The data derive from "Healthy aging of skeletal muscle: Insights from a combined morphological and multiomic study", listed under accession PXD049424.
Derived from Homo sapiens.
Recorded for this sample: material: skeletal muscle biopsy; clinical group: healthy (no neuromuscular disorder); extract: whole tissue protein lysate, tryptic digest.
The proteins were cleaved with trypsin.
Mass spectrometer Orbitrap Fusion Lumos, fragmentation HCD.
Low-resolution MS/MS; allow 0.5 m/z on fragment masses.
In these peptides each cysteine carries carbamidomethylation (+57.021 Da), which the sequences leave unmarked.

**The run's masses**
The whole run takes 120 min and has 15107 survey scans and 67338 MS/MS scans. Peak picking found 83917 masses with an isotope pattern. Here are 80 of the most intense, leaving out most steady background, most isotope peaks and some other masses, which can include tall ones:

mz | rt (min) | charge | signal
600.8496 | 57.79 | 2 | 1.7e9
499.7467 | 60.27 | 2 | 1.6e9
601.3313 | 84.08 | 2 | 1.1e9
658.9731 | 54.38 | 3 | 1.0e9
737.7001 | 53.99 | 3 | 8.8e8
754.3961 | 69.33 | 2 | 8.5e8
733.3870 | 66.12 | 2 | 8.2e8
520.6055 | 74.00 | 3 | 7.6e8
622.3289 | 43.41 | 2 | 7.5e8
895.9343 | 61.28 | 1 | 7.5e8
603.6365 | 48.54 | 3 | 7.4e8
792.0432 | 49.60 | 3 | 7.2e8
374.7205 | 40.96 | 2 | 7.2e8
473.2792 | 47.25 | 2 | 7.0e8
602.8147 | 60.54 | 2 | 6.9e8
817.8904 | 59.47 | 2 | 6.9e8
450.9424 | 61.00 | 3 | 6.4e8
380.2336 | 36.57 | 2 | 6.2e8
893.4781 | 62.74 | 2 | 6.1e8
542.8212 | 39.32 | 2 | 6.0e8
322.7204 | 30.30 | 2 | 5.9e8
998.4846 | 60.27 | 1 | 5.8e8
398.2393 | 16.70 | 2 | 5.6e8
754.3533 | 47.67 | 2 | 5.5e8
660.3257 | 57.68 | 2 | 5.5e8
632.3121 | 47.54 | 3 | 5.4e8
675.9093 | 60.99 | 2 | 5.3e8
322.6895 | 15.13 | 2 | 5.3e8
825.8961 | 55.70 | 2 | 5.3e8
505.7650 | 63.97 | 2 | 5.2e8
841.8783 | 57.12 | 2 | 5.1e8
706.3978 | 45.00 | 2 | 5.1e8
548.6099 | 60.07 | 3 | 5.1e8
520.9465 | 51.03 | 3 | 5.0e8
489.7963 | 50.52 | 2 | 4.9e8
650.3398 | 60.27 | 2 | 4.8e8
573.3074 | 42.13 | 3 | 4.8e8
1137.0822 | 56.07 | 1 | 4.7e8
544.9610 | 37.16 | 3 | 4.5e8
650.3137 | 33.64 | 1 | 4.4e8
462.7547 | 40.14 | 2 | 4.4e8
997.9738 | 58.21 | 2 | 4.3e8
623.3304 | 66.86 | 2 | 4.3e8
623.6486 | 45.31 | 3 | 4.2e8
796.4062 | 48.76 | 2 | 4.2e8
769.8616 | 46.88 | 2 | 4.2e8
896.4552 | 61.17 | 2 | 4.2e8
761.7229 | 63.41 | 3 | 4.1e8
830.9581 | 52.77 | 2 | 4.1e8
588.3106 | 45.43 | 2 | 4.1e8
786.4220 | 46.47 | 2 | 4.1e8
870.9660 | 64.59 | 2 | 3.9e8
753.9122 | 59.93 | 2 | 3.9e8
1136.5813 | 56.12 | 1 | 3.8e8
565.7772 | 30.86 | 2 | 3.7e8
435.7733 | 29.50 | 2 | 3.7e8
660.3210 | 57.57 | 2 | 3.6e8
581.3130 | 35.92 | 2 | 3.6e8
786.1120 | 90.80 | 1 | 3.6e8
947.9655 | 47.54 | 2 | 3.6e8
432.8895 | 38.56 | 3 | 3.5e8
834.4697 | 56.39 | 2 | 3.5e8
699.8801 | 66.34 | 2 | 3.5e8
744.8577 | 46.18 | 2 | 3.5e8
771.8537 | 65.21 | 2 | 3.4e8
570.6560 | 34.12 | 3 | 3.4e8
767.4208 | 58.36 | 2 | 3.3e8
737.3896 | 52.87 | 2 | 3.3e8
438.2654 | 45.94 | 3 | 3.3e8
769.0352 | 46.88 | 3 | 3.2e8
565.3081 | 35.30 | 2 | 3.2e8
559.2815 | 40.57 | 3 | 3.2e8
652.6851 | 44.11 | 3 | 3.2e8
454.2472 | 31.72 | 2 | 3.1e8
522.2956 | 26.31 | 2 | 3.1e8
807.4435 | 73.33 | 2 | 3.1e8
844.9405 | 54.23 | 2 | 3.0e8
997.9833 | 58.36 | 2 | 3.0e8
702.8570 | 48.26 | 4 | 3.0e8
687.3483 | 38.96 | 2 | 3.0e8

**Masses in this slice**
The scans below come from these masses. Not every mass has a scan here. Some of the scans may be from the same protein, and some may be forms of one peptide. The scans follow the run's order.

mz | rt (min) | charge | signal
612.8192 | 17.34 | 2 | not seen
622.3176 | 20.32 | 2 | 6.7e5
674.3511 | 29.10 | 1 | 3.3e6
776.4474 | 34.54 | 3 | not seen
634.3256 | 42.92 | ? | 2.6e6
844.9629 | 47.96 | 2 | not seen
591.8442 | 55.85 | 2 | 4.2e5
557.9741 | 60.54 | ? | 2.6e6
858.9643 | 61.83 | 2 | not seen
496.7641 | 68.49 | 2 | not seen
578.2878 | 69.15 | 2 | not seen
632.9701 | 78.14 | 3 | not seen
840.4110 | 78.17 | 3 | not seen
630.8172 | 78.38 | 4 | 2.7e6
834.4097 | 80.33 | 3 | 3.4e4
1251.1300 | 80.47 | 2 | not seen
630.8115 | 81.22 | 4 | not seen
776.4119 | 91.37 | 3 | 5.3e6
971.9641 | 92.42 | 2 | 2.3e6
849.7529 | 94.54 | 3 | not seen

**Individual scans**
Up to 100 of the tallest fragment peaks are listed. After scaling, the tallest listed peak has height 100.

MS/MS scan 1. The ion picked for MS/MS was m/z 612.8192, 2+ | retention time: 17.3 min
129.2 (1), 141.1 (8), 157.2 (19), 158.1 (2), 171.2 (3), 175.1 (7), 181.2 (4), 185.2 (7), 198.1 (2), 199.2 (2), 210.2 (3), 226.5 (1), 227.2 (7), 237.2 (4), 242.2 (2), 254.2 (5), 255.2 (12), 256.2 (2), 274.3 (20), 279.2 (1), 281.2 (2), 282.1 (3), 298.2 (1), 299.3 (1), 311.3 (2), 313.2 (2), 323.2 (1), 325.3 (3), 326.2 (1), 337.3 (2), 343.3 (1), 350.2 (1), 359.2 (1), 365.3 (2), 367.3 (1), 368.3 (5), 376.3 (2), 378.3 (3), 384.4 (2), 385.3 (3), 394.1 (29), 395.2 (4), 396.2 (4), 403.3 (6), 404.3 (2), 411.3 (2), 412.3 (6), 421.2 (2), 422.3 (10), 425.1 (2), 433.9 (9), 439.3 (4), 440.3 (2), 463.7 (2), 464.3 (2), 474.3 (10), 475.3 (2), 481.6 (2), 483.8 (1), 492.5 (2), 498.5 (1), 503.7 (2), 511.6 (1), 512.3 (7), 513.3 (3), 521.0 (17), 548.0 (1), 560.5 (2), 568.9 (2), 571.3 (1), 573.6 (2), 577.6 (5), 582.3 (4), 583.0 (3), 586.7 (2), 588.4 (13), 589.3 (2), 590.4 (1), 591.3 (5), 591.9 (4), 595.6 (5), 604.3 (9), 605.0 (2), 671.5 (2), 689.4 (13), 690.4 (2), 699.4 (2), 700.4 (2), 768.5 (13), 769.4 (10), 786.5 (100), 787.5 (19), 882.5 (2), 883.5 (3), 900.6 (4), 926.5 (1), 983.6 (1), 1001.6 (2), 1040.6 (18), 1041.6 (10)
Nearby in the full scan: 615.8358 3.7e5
Proposed peptides:
1. ALGT(-h2o)NPTNAEVR: 0.85
Protein: Myosin light chain 1/3, skeletal muscle isoform (MYL1, P05976)
Matched peaks: 157.2 a2 or y1-H2O, 175.1 y1, 185.2 b2, 274.3 y2, 325.3 b4, 394.1 y7 2+, 403.3 y3, 422.3 b5-NH3, 439.3 b5, 474.3 y4, 475.3 y4 M+1, 521.0 y10 2+, 588.4 y5, 589.3 y5 M+1, 689.4 y6, 690.4 y6 M+1, 768.5 y7-H2O, 786.5 y7, 787.5 y7 M+1, 882.5 y8-H2O, 883.5 y8-NH3, 900.6 y8, 1040.6 y10, 1041.6 y10 M+1

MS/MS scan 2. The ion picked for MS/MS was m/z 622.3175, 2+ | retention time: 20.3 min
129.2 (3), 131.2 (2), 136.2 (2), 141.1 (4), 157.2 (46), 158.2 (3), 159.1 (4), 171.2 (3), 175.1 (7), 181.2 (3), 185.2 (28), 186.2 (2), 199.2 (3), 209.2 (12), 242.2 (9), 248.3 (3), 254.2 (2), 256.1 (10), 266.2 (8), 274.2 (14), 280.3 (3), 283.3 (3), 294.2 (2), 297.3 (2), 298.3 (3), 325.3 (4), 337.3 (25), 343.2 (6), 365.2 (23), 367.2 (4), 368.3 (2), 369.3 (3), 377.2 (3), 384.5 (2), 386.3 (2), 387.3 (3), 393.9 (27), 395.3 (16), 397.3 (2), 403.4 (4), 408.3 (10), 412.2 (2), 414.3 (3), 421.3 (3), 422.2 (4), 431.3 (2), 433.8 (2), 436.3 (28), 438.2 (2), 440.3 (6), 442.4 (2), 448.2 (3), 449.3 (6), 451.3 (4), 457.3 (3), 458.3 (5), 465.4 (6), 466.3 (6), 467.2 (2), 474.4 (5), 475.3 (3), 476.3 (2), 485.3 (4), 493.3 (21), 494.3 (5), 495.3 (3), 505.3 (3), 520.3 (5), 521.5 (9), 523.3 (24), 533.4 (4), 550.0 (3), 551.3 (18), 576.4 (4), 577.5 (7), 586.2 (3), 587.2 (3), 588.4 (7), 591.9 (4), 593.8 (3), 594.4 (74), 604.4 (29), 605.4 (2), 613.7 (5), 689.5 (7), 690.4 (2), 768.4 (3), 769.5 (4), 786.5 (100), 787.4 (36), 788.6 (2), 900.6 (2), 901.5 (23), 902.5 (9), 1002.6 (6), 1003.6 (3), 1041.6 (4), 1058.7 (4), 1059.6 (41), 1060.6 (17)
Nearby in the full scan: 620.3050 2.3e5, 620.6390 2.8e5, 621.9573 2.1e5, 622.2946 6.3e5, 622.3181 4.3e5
Relative to scan 1, this peptide measures about 19.00 Da heavier. Shared peaks include scan 1's y1, y2, y3, y4, y5, y6, y7 and y7 2+. Moved by the same mass: scan 1's b5 to 458.3, y10 to 1059.6.
Proposed peptides:
1. ALGTN(deam)PTNAEVR: 0.99
Protein: Myosin light chain 1/3, skeletal muscle isoform (MYL1, P05976)
Matched peaks: 157.2 a2 or y1-H2O, 175.1 y1, 185.2 b2, 242.2 b3, 256.1 y2-H2O, 274.2 y2, 325.3 b4-H2O, 343.2 b4, 393.9 y7 2+, 403.4 y3, 440.3 b5-H2O, 457.3 y4-NH3, 458.3 b5, 474.4 y4, 521.5 y10-H2O 2+, 588.4 y5, 689.5 y6, 690.4 y6 M+1, 768.4 y7-H2O, 769.5 y7-NH3, 786.5 y7, 787.4 y7 M+1, 901.5 y8, 902.5 y8 M+1, 1002.6 y9, 1003.6 y9 M+1, 1059.6 y10, 1060.6 y10 M+1

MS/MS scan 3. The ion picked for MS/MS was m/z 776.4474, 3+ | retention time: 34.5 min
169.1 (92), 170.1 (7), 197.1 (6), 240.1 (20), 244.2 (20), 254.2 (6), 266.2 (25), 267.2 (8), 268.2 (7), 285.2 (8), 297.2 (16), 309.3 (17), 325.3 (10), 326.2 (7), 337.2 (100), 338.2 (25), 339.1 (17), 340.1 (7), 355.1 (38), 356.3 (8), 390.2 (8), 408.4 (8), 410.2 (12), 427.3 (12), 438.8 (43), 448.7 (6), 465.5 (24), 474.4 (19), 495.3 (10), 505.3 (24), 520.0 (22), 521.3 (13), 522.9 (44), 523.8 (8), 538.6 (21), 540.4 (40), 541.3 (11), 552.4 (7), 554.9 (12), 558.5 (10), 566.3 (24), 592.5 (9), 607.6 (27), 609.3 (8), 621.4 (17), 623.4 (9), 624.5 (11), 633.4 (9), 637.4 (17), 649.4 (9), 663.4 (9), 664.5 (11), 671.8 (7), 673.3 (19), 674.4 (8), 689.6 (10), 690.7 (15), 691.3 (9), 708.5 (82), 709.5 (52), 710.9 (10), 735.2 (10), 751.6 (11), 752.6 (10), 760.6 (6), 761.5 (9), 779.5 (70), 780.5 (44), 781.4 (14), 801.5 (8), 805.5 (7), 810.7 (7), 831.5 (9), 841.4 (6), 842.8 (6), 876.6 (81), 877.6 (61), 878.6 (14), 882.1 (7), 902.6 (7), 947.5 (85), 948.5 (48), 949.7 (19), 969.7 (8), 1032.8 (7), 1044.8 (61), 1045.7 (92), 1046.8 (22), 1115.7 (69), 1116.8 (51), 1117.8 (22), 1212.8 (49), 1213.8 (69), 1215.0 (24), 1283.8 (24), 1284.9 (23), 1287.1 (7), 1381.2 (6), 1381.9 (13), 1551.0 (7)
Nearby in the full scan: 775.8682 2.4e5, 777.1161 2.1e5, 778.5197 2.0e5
Proposed peptides:
1. K(fo)PVAAAAAAPAPAPAPAPAPAPAKPK: 0.35
2. (fo)-KPVAAAAAAPAPAPAPAPAPAPAKPK: 0.10
The fragments leave the site open.
Protein: Myosin light chain 1/3, skeletal muscle isoform (MYL1, P05976), if the peptide is right
Matched peaks for the first candidate: 244.2 y2, 254.2 b2, 325.3 a3, 355.1 b8 2+ or y7 2+, 438.8 b10 2+ or y9 2+, 474.4 b11 2+ or y10 2+, 495.3 b5, 522.9 b12 2+ or y11 2+, 540.4 y5, 541.3 y5 M+1, 558.5 b13 2+ or y12 2+, 566.3 b6, 637.4 b7, 691.3 y15 2+ or b16 2+, 708.5 y7 or b8, 761.5 b9-H2O or y8-H2O, 779.5 y8 or b9, 801.5 b19-H2O 2+ or y18-H2O 2+, 876.6 y9, 947.5 b11 or y10, 969.7 b23-H2O 2+, 1044.8 y11, 1115.7 y12 or b13, 1212.8 y13 or b14, 1283.8 y14 or b15

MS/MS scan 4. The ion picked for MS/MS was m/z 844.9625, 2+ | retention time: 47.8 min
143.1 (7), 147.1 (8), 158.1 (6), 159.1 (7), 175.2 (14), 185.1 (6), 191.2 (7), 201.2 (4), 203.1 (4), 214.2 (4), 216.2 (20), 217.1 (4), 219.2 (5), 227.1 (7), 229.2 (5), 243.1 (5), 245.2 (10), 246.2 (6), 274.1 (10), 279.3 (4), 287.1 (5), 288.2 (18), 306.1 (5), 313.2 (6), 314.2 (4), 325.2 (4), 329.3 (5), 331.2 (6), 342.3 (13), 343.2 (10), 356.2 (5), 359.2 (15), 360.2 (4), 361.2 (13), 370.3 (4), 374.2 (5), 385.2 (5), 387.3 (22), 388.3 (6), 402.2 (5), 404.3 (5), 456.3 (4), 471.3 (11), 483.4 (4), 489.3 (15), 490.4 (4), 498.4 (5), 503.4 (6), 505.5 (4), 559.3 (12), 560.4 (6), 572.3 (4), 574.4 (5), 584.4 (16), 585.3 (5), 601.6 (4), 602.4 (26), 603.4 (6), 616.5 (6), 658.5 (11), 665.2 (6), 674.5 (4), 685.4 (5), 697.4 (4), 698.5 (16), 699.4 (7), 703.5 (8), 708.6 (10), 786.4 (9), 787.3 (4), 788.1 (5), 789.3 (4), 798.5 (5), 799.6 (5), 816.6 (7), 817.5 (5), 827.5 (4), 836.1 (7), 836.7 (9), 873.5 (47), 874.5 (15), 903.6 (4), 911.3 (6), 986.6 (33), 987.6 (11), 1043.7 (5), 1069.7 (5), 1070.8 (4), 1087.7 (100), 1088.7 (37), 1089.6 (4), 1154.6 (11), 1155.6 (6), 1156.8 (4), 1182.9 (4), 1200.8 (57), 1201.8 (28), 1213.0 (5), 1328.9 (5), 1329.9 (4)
Proposed peptides:
1. TGDSKITLSQVGDVLR: 0.99
Protein: Myosin light chain 1/3, skeletal muscle isoform (MYL1, P05976)
Matched peaks: 159.1 b2, 175.2 y1, 274.1 b3, 288.2 y2, 361.2 b4, 370.3 y3-NH3, 387.3 y3, 388.3 y3 M+1, 471.3 b5-H2O, 489.3 b5, 490.4 b5 M+1, 559.3 y5, 574.4 a6, 584.4 b6-H2O, 602.4 b6, 603.4 b6 M+1, 658.5 y6, 685.4 b7-H2O, 703.5 b7, 708.6 y13 2+, 786.4 y7, 787.3 y7 M+1, 798.5 b8-H2O, 799.6 b8-NH3, 816.6 b8, 836.1 p-H2O 2+, 873.5 y8, 874.5 y8 M+1, 903.6 b9, 986.6 y9, 987.6 y9 M+1, 1069.7 y10-H2O, 1087.7 y10, 1088.7 y10 M+1, 1200.8 y11, 1201.8 y11 M+1, 1328.9 y12, 1329.9 y12 M+1

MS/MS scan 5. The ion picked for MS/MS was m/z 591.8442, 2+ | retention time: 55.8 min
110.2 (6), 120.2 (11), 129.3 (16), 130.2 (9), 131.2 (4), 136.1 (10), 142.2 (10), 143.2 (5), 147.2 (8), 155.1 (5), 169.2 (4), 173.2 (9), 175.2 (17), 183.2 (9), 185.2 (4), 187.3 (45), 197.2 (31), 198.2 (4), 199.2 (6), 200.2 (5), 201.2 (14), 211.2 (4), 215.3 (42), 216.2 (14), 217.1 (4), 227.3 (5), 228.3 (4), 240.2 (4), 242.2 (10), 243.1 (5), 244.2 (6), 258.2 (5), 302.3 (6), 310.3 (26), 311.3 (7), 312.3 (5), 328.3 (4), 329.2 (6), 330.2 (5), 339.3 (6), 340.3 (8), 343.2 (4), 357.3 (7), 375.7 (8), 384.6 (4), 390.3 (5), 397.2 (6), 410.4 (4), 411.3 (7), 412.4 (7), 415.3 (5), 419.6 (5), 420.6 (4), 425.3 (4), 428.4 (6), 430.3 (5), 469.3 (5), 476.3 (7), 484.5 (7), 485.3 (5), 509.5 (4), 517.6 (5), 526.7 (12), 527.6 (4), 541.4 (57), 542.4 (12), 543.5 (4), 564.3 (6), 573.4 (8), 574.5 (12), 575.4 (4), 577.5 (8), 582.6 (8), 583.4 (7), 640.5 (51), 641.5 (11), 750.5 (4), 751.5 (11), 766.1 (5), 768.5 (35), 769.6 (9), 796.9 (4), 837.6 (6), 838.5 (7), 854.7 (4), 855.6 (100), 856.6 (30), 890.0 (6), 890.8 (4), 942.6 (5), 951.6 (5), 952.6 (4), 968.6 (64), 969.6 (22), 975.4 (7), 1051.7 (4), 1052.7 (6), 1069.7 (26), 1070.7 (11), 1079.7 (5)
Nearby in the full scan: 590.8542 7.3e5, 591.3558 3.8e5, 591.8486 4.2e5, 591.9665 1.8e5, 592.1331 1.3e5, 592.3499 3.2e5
Proposed peptides:
1. ITLSQVGD(-h2o)VLR: 0.85
Protein: Myosin light chain 1/3, skeletal muscle isoform (MYL1, P05976)
Matched peaks: 175.2 y1, 187.3 a2, 197.2 b2-H2O, 215.3 b2, 310.3 b3-H2O, 328.3 b3, 397.2 b4-H2O, 415.3 b4, 484.5 y4, 541.4 y5, 542.4 y5 M+1, 640.5 y6, 641.5 y6 M+1, 750.5 y7-H2O, 751.5 y7-NH3, 768.5 y7, 769.6 y7 M+1, 837.6 y8-H2O, 838.5 y8-NH3, 855.6 y8, 856.6 y8 M+1, 951.6 y9-NH3, 968.6 y9, 969.6 y9 M+1, 1051.7 y10-H2O, 1052.7 y10-NH3, 1069.7 y10, 1070.7 y10 M+1

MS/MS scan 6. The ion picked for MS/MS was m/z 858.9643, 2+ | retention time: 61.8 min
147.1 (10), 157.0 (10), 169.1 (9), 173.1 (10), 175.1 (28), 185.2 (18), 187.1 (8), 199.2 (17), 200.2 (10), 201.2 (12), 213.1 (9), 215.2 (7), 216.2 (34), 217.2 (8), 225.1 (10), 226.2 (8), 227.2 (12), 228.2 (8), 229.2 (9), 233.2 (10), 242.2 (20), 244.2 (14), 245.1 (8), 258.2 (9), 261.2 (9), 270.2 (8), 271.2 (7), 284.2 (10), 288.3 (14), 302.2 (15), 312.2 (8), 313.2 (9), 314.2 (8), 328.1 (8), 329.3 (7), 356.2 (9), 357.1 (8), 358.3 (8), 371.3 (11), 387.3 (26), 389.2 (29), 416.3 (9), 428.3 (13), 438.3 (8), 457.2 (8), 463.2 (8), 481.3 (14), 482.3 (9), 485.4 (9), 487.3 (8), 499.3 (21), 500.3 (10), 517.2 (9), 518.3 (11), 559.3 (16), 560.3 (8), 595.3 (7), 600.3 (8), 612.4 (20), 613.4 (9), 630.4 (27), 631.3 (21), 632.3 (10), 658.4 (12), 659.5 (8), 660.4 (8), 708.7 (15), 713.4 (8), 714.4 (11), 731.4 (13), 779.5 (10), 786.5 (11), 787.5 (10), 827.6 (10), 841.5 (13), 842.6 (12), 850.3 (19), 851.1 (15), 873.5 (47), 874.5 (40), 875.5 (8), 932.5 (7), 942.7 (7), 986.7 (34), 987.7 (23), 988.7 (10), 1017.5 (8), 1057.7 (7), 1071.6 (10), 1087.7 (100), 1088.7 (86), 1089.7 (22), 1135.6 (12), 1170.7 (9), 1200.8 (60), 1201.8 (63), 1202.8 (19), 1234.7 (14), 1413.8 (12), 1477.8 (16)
Against scan 4, the neutral mass is about 28.00 Da heavier. The peaks in common include that scan's y5, y6, y7, y8, y9, y10, y11 and y13 2+. Shifted by that mass: scan 4's b2 to 187.1, b3 to 302.2, b4 to 389.2, b5 to 517.2, b6 to 630.4.
Proposed peptides:
1. (fo)-TGDSKITLSQVGDVLR: 0.90
Protein: Myosin light chain 1/3, skeletal muscle isoform (MYL1, P05976)
Matched peaks: 169.1 b2-H2O, 175.1 y1, 187.1 b2, 270.2 y2-H2O, 284.2 b3-H2O, 288.3 y2, 302.2 b3, 371.3 b4-H2O, 387.3 y3, 389.2 b4, 499.3 b5-H2O, 517.2 b5, 559.3 y5, 560.3 y5 M+1, 612.4 b6-H2O, 630.4 b6, 658.4 y6, 708.7 y13 2+, 713.4 b7-H2O, 714.4 b7-NH3, 731.4 b7, 786.5 y7, 850.3 p-H2O 2+, 873.5 y8, 986.7 y9, 987.7 y9 M+1, 1087.7 y10, 1088.7 y10 M+1, 1200.8 y11

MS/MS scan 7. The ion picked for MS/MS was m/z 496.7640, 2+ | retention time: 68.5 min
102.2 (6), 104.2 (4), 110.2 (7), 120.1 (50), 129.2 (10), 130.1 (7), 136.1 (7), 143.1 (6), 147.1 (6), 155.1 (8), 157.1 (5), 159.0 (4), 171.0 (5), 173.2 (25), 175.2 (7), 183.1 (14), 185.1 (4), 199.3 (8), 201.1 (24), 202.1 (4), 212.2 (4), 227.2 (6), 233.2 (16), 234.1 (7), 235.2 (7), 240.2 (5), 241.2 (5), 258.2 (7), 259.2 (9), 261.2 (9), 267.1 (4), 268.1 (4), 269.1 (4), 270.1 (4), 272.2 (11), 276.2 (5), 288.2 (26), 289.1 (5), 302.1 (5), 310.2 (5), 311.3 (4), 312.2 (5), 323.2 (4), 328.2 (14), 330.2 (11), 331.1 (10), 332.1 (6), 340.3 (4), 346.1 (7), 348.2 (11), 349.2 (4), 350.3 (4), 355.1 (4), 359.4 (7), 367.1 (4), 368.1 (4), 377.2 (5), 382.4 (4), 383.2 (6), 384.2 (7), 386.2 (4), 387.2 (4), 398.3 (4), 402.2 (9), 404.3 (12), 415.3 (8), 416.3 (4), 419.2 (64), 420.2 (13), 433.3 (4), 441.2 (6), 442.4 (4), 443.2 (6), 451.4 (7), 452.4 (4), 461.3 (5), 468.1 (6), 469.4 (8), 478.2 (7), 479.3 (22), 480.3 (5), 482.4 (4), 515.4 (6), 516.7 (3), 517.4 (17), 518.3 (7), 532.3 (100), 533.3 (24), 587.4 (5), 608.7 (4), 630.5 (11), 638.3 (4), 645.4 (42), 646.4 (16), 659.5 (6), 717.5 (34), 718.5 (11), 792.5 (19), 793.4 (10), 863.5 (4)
Proposed peptides:
1. EAFLLFD(-h2o)R: 0.90
Protein: Myosin light chain 1/3, skeletal muscle isoform (MYL1, P05976)
Matched peaks: 102.2 a1, 120.1 F immonium, 173.2 a2, 175.2 y1, 183.1 b2-H2O, 201.1 b2, 272.2 y2, 330.2 b3-H2O, 348.2 b3, 402.2 y3-NH3, 419.2 y3, 420.2 y3 M+1, 461.3 b4, 532.3 y4, 533.3 y4 M+1, 645.4 y5, 646.4 y5 M+1, 792.5 y6, 793.4 y6 M+1, 863.5 y7

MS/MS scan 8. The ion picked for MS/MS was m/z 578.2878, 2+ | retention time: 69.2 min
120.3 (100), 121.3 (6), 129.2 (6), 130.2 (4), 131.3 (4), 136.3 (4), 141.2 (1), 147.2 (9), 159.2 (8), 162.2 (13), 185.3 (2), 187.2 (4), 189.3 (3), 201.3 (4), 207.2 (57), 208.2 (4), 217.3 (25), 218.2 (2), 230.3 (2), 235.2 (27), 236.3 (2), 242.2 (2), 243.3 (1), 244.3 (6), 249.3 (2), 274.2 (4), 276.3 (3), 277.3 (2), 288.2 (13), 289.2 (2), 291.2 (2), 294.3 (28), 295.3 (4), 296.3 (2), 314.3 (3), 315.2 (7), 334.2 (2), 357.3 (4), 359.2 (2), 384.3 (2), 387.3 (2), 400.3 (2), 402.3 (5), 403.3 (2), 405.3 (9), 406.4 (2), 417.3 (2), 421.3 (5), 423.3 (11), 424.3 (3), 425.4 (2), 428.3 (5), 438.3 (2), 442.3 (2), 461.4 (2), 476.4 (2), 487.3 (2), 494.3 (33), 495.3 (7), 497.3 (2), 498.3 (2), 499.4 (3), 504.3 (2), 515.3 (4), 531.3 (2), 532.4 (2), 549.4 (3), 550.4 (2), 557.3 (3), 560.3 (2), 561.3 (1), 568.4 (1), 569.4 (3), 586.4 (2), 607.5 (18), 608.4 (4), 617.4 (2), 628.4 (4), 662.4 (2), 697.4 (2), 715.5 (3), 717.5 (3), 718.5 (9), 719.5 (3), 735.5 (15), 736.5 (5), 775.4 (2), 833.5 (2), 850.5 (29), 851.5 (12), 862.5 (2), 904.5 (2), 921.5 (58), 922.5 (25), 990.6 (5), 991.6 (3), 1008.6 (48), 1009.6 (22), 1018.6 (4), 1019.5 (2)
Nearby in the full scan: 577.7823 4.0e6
Proposed peptides:
1. FSADQIAEFK: 0.99
Protein: a variant or close relative of Myosin light chain 1/3, skeletal muscle isoform (MYL1, P05976)
Matched peaks: 129.2 y1-H2O, 147.2 y1, 207.2 a2, 217.3 b2-H2O, 235.2 b2, 276.3 y2-H2O, 288.2 b3-H2O, 294.3 y2, 405.3 y3-H2O, 406.4 y3-H2O M+1, 421.3 b4, 423.3 y3, 424.3 y3 M+1, 494.3 y4, 495.3 y4 M+1, 531.3 b5-H2O, 532.4 b5-NH3, 549.4 b5, 569.4 p-H2O 2+, 607.5 y5, 608.4 y5 M+1, 715.5 b7-H2O, 717.5 y6-H2O, 718.5 y6-NH3, 719.5 y6-NH3 M+1, 735.5 y6, 736.5 y6 M+1, 833.5 y7-NH3, 850.5 y7, 851.5 y7 M+1, 921.5 y8, 922.5 y8 M+1, 990.6 y9-H2O, 1008.6 y9, 1009.6 b9

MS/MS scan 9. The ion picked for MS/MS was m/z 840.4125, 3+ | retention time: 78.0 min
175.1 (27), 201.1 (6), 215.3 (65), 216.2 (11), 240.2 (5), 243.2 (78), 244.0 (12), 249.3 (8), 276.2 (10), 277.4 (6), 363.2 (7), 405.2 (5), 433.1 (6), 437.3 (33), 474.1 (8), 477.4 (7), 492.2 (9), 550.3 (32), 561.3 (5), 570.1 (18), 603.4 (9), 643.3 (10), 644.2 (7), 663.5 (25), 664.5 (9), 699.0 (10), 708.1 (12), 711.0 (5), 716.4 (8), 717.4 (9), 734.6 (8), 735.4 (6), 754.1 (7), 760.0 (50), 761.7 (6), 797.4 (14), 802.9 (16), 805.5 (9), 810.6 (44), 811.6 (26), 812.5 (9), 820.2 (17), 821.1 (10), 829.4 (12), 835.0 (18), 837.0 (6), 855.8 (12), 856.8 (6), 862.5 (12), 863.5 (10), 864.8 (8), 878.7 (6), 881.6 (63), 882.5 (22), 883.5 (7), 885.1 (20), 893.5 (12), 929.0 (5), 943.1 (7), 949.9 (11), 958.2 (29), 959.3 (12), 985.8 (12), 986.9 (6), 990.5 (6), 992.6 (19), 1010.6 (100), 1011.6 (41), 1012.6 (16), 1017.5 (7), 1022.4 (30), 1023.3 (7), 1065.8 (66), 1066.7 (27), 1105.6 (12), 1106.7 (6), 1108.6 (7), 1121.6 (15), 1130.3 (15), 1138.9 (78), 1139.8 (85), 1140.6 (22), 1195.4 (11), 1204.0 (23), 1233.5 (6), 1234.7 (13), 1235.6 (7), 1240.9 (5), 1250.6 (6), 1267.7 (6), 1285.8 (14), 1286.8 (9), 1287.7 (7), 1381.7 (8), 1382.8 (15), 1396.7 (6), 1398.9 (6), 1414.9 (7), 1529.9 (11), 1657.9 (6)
Proposed peptides:
1. IEFSKEQQDEFKEAFLLFDR: 0.90
Protein: Myosin light chain 1/3, skeletal muscle isoform (MYL1, P05976)
Matched peaks: 175.1 y1, 215.3 a2, 243.2 b2, 437.3 y3, 477.4 b4, 550.3 y4, 570.1 y9 2+, 643.3 y10 2+, 663.5 y5, 664.5 y5 M+1, 699.0 y11-H2O 2+, 708.1 y11 2+, 716.4 b6-H2O, 717.4 b6-NH3, 760.0 y18 3+, 802.9 y19 3+, 810.6 y6, 811.6 y6 M+1, 820.2 b13 2+, 829.4 y13 2+, 855.8 b14 2+, 862.5 b7, 881.6 y7, 882.5 y7 M+1, 893.5 y14 2+, 929.0 b15 2+, 958.2 y15 2+, 985.8 b16 2+, 990.5 b8, 992.6 y8-H2O, 1010.6 y8, 1011.6 y8 M+1, 1022.4 y16 2+, 1065.8 y17 2+, 1105.6 b9, 1121.6 y9-NH3, 1130.3 y18-H2O 2+, 1138.9 y18 2+, 1204.0 y19 2+, 1234.7 b10, 1235.6 b10 M+1, 1285.8 y10, 1286.8 y10 M+1, 1381.7 b11, 1414.9 y11, 1529.9 y12, 1657.9 y13

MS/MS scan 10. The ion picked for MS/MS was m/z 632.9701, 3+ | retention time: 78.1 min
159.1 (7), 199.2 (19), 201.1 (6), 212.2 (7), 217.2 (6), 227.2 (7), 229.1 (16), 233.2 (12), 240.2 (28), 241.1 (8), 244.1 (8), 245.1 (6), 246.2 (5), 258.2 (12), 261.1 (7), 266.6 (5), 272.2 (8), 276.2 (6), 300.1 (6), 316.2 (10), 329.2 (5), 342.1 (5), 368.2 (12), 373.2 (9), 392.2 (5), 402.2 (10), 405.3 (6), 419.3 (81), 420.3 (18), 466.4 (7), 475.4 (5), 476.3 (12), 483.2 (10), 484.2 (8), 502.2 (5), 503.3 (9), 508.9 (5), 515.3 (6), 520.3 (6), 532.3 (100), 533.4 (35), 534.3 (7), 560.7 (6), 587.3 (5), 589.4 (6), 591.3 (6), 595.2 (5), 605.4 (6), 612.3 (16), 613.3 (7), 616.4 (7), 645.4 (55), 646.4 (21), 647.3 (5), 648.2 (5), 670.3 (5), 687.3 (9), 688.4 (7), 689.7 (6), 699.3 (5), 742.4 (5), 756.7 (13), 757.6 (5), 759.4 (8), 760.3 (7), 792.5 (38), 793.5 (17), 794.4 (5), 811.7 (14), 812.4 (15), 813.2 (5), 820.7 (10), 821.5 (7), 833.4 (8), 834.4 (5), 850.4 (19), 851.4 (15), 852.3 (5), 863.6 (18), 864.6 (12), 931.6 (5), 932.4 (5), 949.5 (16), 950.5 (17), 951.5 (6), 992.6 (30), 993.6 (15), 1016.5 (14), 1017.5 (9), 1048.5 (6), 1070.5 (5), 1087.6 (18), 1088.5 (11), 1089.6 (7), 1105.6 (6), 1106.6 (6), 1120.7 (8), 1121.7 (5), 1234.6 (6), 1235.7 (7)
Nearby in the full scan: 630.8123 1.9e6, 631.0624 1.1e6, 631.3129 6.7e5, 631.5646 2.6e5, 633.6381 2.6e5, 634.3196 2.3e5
Relative to scan 7, the neutral mass is about 904.38 Da heavier. Recurring here: that scan's y2, y3, y4, y5, y6 and y7. Shifted by that mass: that scan's b2 to 1105.6 (b9 here).
Proposed peptides:
1. EQQDEFKEAFLLFD(-h2o)R: 0.90
Protein: Myosin light chain 1/3, skeletal muscle isoform (MYL1, P05976)
Matched peaks: 240.2 b2-H2O, 258.2 b2, 272.2 y2, 368.2 b3-H2O, 402.2 y3-NH3, 419.3 y3, 420.3 y3 M+1, 483.2 b4-H2O, 532.3 y4, 533.4 y4 M+1, 612.3 b5-H2O, 645.4 y5, 646.4 y5 M+1, 756.7 y12 2+, 759.4 b6-H2O, 792.5 y6, 793.5 y6 M+1, 820.7 y13 2+, 863.6 y7, 864.6 y7 M+1, 992.6 y8, 993.6 y8 M+1, 1016.5 b8-H2O, 1017.5 b8-H2O M+1, 1087.6 b9-H2O, 1088.5 b9-H2O M+1, 1105.6 b9, 1120.7 y9, 1121.7 y9 M+1, 1234.6 b10-H2O

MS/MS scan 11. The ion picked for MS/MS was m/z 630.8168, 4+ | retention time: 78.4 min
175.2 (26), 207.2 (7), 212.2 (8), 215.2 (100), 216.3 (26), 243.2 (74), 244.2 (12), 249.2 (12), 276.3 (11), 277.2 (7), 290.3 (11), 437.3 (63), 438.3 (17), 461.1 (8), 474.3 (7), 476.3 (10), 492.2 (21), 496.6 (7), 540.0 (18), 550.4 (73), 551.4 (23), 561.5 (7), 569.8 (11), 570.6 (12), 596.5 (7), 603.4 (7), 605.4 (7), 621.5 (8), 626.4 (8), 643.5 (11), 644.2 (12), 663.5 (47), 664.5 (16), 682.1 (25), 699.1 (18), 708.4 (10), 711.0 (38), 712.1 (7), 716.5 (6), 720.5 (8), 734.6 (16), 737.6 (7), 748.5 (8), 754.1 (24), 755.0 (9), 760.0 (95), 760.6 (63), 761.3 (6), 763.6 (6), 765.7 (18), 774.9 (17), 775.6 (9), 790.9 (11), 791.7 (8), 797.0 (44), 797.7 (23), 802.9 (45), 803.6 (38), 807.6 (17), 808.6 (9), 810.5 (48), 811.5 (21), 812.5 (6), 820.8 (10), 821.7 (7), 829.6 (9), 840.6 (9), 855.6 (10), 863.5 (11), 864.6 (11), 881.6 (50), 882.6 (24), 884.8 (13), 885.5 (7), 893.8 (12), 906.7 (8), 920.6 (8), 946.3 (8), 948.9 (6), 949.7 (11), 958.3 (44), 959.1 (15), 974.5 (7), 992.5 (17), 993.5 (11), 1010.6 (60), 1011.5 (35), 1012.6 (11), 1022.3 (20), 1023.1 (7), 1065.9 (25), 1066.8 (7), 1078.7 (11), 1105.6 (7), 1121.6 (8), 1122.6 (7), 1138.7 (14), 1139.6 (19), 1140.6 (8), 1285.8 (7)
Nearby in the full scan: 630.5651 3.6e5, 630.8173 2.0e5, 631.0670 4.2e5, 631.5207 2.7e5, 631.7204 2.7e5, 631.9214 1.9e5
Proposed peptides:
1. IEFSKEQQDEFKEAFLLFDR at M+1: 0.65
2. IEFSKEQ(deam)QDEFKEAFLLFDR: 0.15
3. IEFSKEQQ(deam)DEFKEAFLLFDR: 0.05
Protein: Myosin light chain 1/3, skeletal muscle isoform (MYL1, P05976)
Matched peaks for the first candidate: 175.2 y1, 215.2 a2, 243.2 b2, 290.3 y2, 437.3 y3, 438.3 y3 M+1, 550.4 y4, 551.4 y4 M+1, 605.4 b5, 643.5 y10 2+, 663.5 y5, 664.5 y5 M+1, 699.1 y11-H2O 2+, 711.0 y17 3+, 716.5 b6-H2O, 734.6 b6, 760.0 y18 3+, 765.7 y12 2+, 802.9 y19 3+, 810.5 y6, 811.5 y6 M+1, 829.6 y13 2+, 855.6 b14 2+, 881.6 y7, 882.6 y7 M+1, 893.8 y14 2+, 958.3 y15 2+, 1010.6 y8, 1011.5 y8 M+1, 1022.3 y16 2+, 1065.9 y17 2+, 1105.6 b9, 1138.7 y9, 1285.8 y10

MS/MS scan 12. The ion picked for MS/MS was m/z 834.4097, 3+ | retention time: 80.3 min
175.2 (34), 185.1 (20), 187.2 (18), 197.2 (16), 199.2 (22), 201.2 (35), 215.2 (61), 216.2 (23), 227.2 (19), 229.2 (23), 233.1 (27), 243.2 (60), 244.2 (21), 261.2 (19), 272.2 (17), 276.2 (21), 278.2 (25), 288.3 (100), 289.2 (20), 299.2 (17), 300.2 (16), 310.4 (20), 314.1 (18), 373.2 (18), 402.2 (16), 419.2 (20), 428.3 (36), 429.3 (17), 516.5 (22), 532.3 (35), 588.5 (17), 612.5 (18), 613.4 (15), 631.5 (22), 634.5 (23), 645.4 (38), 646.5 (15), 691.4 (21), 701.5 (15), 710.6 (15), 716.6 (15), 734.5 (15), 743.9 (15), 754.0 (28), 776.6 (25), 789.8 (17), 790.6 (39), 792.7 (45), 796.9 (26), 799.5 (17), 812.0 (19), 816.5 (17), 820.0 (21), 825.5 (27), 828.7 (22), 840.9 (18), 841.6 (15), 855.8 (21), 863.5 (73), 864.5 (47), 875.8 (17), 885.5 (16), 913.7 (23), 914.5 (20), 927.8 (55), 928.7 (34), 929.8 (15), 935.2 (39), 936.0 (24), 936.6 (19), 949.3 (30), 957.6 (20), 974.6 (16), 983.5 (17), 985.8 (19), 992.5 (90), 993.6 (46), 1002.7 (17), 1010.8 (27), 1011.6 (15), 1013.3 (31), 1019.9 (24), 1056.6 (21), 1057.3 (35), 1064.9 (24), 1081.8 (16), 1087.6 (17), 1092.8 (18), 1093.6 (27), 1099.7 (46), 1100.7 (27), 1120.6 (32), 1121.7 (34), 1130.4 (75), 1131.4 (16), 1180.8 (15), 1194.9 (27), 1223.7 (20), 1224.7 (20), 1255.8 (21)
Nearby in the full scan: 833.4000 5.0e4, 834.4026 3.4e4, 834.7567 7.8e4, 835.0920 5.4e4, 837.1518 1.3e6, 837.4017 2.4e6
Relative to scan 9, this peptide measures about 18.01 Da lighter. Shared peaks include that scan's b2, b13 2+, b16 2+ and y1. Moved by the same mass: scan 9's y3 to 419.2, y4 to 532.3, y5 to 645.4, y6 to 792.7, y7 to 863.5.
Proposed peptides:
1. IEFSKEQQDEFKEAFLLFD(-h2o)R: 0.90
Protein: Myosin light chain 1/3, skeletal muscle isoform (MYL1, P05976)
Matched peaks: 175.2 y1, 215.2 a2, 243.2 b2, 272.2 y2, 419.2 y3, 532.3 y4, 634.5 y10 2+, 645.4 y5, 646.5 y5 M+1, 691.4 b11 2+, 734.5 b6, 792.7 y6, 820.0 b13 2+, 828.7 p-H2O 3+, 863.5 y7, 864.5 y7 M+1, 949.3 y15 2+, 974.6 y8-H2O, 985.8 b16 2+, 992.5 y8, 993.6 y8 M+1, 1013.3 y16 2+, 1056.6 y17 2+, 1087.6 b9-H2O, 1120.6 y9, 1130.4 y18 2+, 1194.9 y19 2+

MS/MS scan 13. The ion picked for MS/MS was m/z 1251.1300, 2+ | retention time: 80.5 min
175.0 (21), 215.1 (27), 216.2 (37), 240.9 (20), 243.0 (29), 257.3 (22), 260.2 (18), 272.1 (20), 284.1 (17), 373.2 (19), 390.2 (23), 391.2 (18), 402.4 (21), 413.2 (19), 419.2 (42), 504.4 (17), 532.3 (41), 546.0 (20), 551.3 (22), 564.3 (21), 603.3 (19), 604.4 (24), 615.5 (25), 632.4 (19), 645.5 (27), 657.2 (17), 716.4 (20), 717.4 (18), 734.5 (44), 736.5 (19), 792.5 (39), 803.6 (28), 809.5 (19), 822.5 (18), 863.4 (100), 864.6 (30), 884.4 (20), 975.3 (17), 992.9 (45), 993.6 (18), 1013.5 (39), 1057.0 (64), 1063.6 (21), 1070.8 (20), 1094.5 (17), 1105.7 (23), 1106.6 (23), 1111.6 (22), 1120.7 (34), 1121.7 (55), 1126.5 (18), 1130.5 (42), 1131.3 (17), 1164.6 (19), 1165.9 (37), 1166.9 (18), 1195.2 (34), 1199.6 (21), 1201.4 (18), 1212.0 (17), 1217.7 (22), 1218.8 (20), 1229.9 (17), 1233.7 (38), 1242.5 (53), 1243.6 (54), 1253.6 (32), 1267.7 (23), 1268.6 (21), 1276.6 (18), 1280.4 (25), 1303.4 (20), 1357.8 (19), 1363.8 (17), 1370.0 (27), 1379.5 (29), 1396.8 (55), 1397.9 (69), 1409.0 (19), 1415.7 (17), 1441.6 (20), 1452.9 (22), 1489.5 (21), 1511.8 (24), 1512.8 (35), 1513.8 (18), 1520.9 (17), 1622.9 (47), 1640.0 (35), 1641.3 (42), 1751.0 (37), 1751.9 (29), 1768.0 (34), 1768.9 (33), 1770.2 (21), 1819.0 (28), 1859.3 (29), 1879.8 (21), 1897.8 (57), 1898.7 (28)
Same neutral mass as scan 12, at another charge and at about the same time. The peaks in common include that scan's y5, y6, y7, y8, y9, y16 2+, y17 2+ and y18 2+.
Proposed peptides:
1. IEFSKEQQDEFKEAFLLFD(-h2o)R: 0.90
Protein: Myosin light chain 1/3, skeletal muscle isoform (MYL1, P05976)
Matched peaks: 175.0 y1, 215.1 a2, 243.0 b2, 272.1 y2, 390.2 b3, 419.2 y3, 532.3 y4, 645.5 y5, 716.4 b6-H2O, 734.5 b6, 792.5 y6, 863.4 y7, 864.6 y7 M+1, 884.4 y14 2+, 992.9 y8, 1013.5 y16 2+, 1057.0 y17 2+, 1105.7 b9, 1120.7 y9, 1130.5 y18 2+, 1217.7 b10-NH3, 1218.8 b10-NH3 M+1, 1242.5 p-H2O 2+, 1267.7 y10, 1268.6 y10 M+1, 1363.8 b11-H2O, 1396.8 y11, 1511.8 y12, 1640.0 y13, 1768.0 y14, 1768.9 y14 M+1

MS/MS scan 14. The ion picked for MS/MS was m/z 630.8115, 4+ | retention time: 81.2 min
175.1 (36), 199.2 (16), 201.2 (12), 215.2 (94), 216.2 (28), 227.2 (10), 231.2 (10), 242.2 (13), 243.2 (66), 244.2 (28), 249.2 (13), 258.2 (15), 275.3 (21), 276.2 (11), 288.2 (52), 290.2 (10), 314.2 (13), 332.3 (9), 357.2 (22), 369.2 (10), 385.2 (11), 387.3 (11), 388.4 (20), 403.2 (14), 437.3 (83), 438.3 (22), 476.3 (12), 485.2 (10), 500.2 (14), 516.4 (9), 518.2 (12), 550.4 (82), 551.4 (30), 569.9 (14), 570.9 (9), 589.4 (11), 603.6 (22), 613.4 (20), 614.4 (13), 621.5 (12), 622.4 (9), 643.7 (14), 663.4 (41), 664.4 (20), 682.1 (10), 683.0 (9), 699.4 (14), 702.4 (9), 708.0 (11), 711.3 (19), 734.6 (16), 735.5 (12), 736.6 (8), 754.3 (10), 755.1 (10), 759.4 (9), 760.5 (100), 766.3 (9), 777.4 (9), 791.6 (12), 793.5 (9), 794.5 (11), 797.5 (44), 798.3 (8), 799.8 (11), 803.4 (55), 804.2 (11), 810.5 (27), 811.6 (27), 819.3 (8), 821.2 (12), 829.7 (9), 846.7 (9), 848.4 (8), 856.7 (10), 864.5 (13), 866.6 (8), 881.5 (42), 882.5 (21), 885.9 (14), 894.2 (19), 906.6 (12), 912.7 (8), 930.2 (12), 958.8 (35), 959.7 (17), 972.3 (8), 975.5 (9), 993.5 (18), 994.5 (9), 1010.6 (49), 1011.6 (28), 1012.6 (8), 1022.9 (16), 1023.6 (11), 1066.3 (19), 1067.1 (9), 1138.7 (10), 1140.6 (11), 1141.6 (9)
Proposed peptides:
1. IEFSKEQQ(deam)DEFKEAFLLFDR: 0.50
2. IEFSKEQ(deam)QDEFKEAFLLFDR: 0.35
The fragments leave the site open.
Protein: Myosin light chain 1/3, skeletal muscle isoform (MYL1, P05976)
Matched peaks for the first candidate: 175.1 y1, 215.2 a2, 243.2 b2, 290.2 y2, 437.3 y3, 438.3 y3 M+1, 550.4 y4, 551.4 y4 M+1, 643.7 y10 2+, 663.4 y5, 664.4 y5 M+1, 708.0 y11 2+, 760.5 y18 3+, 793.5 y6-NH3, 803.4 y19 3+, 810.5 y6, 864.5 y7-NH3, 881.5 y7, 882.5 y7 M+1, 894.2 y14 2+, 958.8 y15 2+, 1010.6 y8, 1011.6 y8 M+1, 1066.3 y17 2+, 1138.7 y9

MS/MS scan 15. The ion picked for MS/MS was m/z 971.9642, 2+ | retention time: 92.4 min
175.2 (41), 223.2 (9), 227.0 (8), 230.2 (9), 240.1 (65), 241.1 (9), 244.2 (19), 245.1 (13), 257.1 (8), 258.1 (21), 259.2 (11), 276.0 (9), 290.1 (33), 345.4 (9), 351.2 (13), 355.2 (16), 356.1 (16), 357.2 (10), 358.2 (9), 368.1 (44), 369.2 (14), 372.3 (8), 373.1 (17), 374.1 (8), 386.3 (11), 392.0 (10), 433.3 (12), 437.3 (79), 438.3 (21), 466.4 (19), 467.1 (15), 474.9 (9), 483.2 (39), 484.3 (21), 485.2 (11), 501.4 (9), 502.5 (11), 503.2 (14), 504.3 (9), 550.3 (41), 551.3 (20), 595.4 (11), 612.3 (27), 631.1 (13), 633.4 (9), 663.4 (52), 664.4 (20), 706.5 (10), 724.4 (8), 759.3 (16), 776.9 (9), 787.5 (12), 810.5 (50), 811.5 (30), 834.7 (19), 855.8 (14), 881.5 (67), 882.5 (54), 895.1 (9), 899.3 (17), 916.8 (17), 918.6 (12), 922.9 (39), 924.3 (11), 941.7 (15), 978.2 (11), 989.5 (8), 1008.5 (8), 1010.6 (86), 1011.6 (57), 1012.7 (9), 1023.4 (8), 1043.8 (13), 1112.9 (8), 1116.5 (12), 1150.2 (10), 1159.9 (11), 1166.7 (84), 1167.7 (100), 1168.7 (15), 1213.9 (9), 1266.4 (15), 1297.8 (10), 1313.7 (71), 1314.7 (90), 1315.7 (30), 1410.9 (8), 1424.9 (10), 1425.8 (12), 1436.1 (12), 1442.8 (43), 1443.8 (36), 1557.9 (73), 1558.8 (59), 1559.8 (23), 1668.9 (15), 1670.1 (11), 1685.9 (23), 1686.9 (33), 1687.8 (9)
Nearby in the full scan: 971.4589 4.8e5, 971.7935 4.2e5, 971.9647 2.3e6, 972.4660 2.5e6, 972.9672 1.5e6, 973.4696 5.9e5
Against scan 9, the neutral mass is about 576.30 Da lighter. Recurring here: that scan's y1, y3, y4, y5, y6, y7 and y8.
Proposed peptides:
1. EQQDEFK(fo)EAFLLFDR: 0.90
Protein: Myosin light chain 1/3, skeletal muscle isoform (MYL1, P05976)
Matched peaks: 175.2 y1, 230.2 a2, 240.1 b2-H2O, 258.1 b2, 290.1 y2, 368.1 b3-H2O, 386.3 b3, 437.3 y3, 438.3 y3 M+1, 483.2 b4-H2O, 550.3 y4, 551.3 y4 M+1, 612.3 b5-H2O, 663.4 y5, 664.4 y5 M+1, 759.3 b6-H2O, 810.5 y6, 811.5 y6 M+1, 881.5 y7, 1010.6 y8, 1011.6 y8 M+1, 1116.5 b9-NH3, 1166.7 y9, 1313.7 y10, 1425.8 y11-NH3, 1442.8 y11, 1443.8 y11 M+1, 1557.9 y12, 1558.8 y12 M+1, 1685.9 y13

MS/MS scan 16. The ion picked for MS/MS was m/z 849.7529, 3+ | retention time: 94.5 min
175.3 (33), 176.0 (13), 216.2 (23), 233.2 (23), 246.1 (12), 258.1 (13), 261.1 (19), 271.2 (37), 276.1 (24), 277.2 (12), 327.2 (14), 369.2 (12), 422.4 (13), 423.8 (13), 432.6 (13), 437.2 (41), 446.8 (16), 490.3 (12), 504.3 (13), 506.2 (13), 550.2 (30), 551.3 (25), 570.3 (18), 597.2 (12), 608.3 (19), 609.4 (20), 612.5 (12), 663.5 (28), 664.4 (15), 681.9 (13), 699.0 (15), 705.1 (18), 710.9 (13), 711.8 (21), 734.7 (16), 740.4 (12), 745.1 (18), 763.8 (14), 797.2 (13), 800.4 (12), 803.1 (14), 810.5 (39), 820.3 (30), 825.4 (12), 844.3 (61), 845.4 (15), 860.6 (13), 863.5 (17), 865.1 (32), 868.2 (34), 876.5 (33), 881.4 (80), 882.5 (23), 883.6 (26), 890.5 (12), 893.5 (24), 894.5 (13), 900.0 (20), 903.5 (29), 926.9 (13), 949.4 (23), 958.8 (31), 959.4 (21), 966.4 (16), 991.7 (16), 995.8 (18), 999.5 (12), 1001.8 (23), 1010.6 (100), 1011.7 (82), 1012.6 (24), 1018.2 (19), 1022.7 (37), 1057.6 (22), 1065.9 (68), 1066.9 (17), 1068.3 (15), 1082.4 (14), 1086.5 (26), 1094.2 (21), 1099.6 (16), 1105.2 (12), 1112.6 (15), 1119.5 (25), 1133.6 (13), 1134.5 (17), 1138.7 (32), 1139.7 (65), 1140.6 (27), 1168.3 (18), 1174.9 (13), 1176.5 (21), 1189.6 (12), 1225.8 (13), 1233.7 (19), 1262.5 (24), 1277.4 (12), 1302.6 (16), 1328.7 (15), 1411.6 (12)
Compared with scan 9, this peptide measures about 28.02 Da heavier. Recurring here: that scan's y1, y3, y5, y6, y7, y8, y14 2+ and y17 2+. Moved by the same mass, divided by the ion's charge: that scan's b2 to 271.2, b7 to 890.5, b9 to 1133.6, b10 to 1262.5, b16 2+ to 999.5.
Proposed peptides:
1. (fo)-IEFSKEQQDEFKEAFLLFDR: 0.80
Protein: Myosin light chain 1/3, skeletal muscle isoform (MYL1, P05976), if the peptide is right
Matched peaks: 175.3 y1, 271.2 b2, 437.2 y3, 663.5 y5, 664.4 y5 M+1, 810.5 y6, 860.6 b14-H2O 2+, 863.5 y7-H2O, 881.4 y7, 882.5 y7 M+1, 890.5 b7, 893.5 y14 2+, 999.5 b16 2+, 1010.6 y8, 1065.9 y17 2+, 1133.6 b9, 1138.7 y9, 1262.5 b10

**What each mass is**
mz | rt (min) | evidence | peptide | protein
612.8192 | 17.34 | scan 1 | ALGT(-h2o)NPTNAEVR | MYL1
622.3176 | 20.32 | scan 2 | ALGTN(deam)PTNAEVR | MYL1
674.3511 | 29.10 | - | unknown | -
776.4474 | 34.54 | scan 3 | K(fo)PVAAAAAAPAPAPAPAPAPAPAKPK (only a guess) | MYL1, if the peptide is right
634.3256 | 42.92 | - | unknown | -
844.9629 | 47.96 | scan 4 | TGDSKITLSQVGDVLR | MYL1
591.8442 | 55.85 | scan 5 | ITLSQVGD(-h2o)VLR | MYL1
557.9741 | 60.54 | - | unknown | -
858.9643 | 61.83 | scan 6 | (fo)-TGDSKITLSQVGDVLR | MYL1
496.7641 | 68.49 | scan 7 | EAFLLFD(-h2o)R | MYL1
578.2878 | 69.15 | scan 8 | FSADQIAEFK | a variant or close relative of MYL1
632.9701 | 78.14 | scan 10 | EQQDEFKEAFLLFD(-h2o)R | MYL1
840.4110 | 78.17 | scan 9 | IEFSKEQQDEFKEAFLLFDR | MYL1
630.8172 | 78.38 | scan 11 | IEFSKEQQDEFKEAFLLFDR at M+1 (modification uncertain) | MYL1
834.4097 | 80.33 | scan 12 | IEFSKEQQDEFKEAFLLFD(-h2o)R | MYL1
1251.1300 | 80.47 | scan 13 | IEFSKEQQDEFKEAFLLFD(-h2o)R | MYL1
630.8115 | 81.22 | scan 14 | IEFSKEQQ(deam)DEFKEAFLLFDR (site uncertain) | MYL1
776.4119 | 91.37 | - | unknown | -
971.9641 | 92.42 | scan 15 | EQQDEFK(fo)EAFLLFDR | MYL1
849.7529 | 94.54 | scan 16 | (fo)-IEFSKEQQDEFKEAFLLFDR (uncertain) | MYL1, if the peptide is right

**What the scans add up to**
- Scans 1, 2, 4, 5, 6, 7, 8, 9, 10, 11, 12, 13, 14 and 15: 7 peptides of Myosin light chain 1/3, skeletal muscle isoform (MYL1, P05976) or of its close relatives. Scans 3 and 16 may belong here too.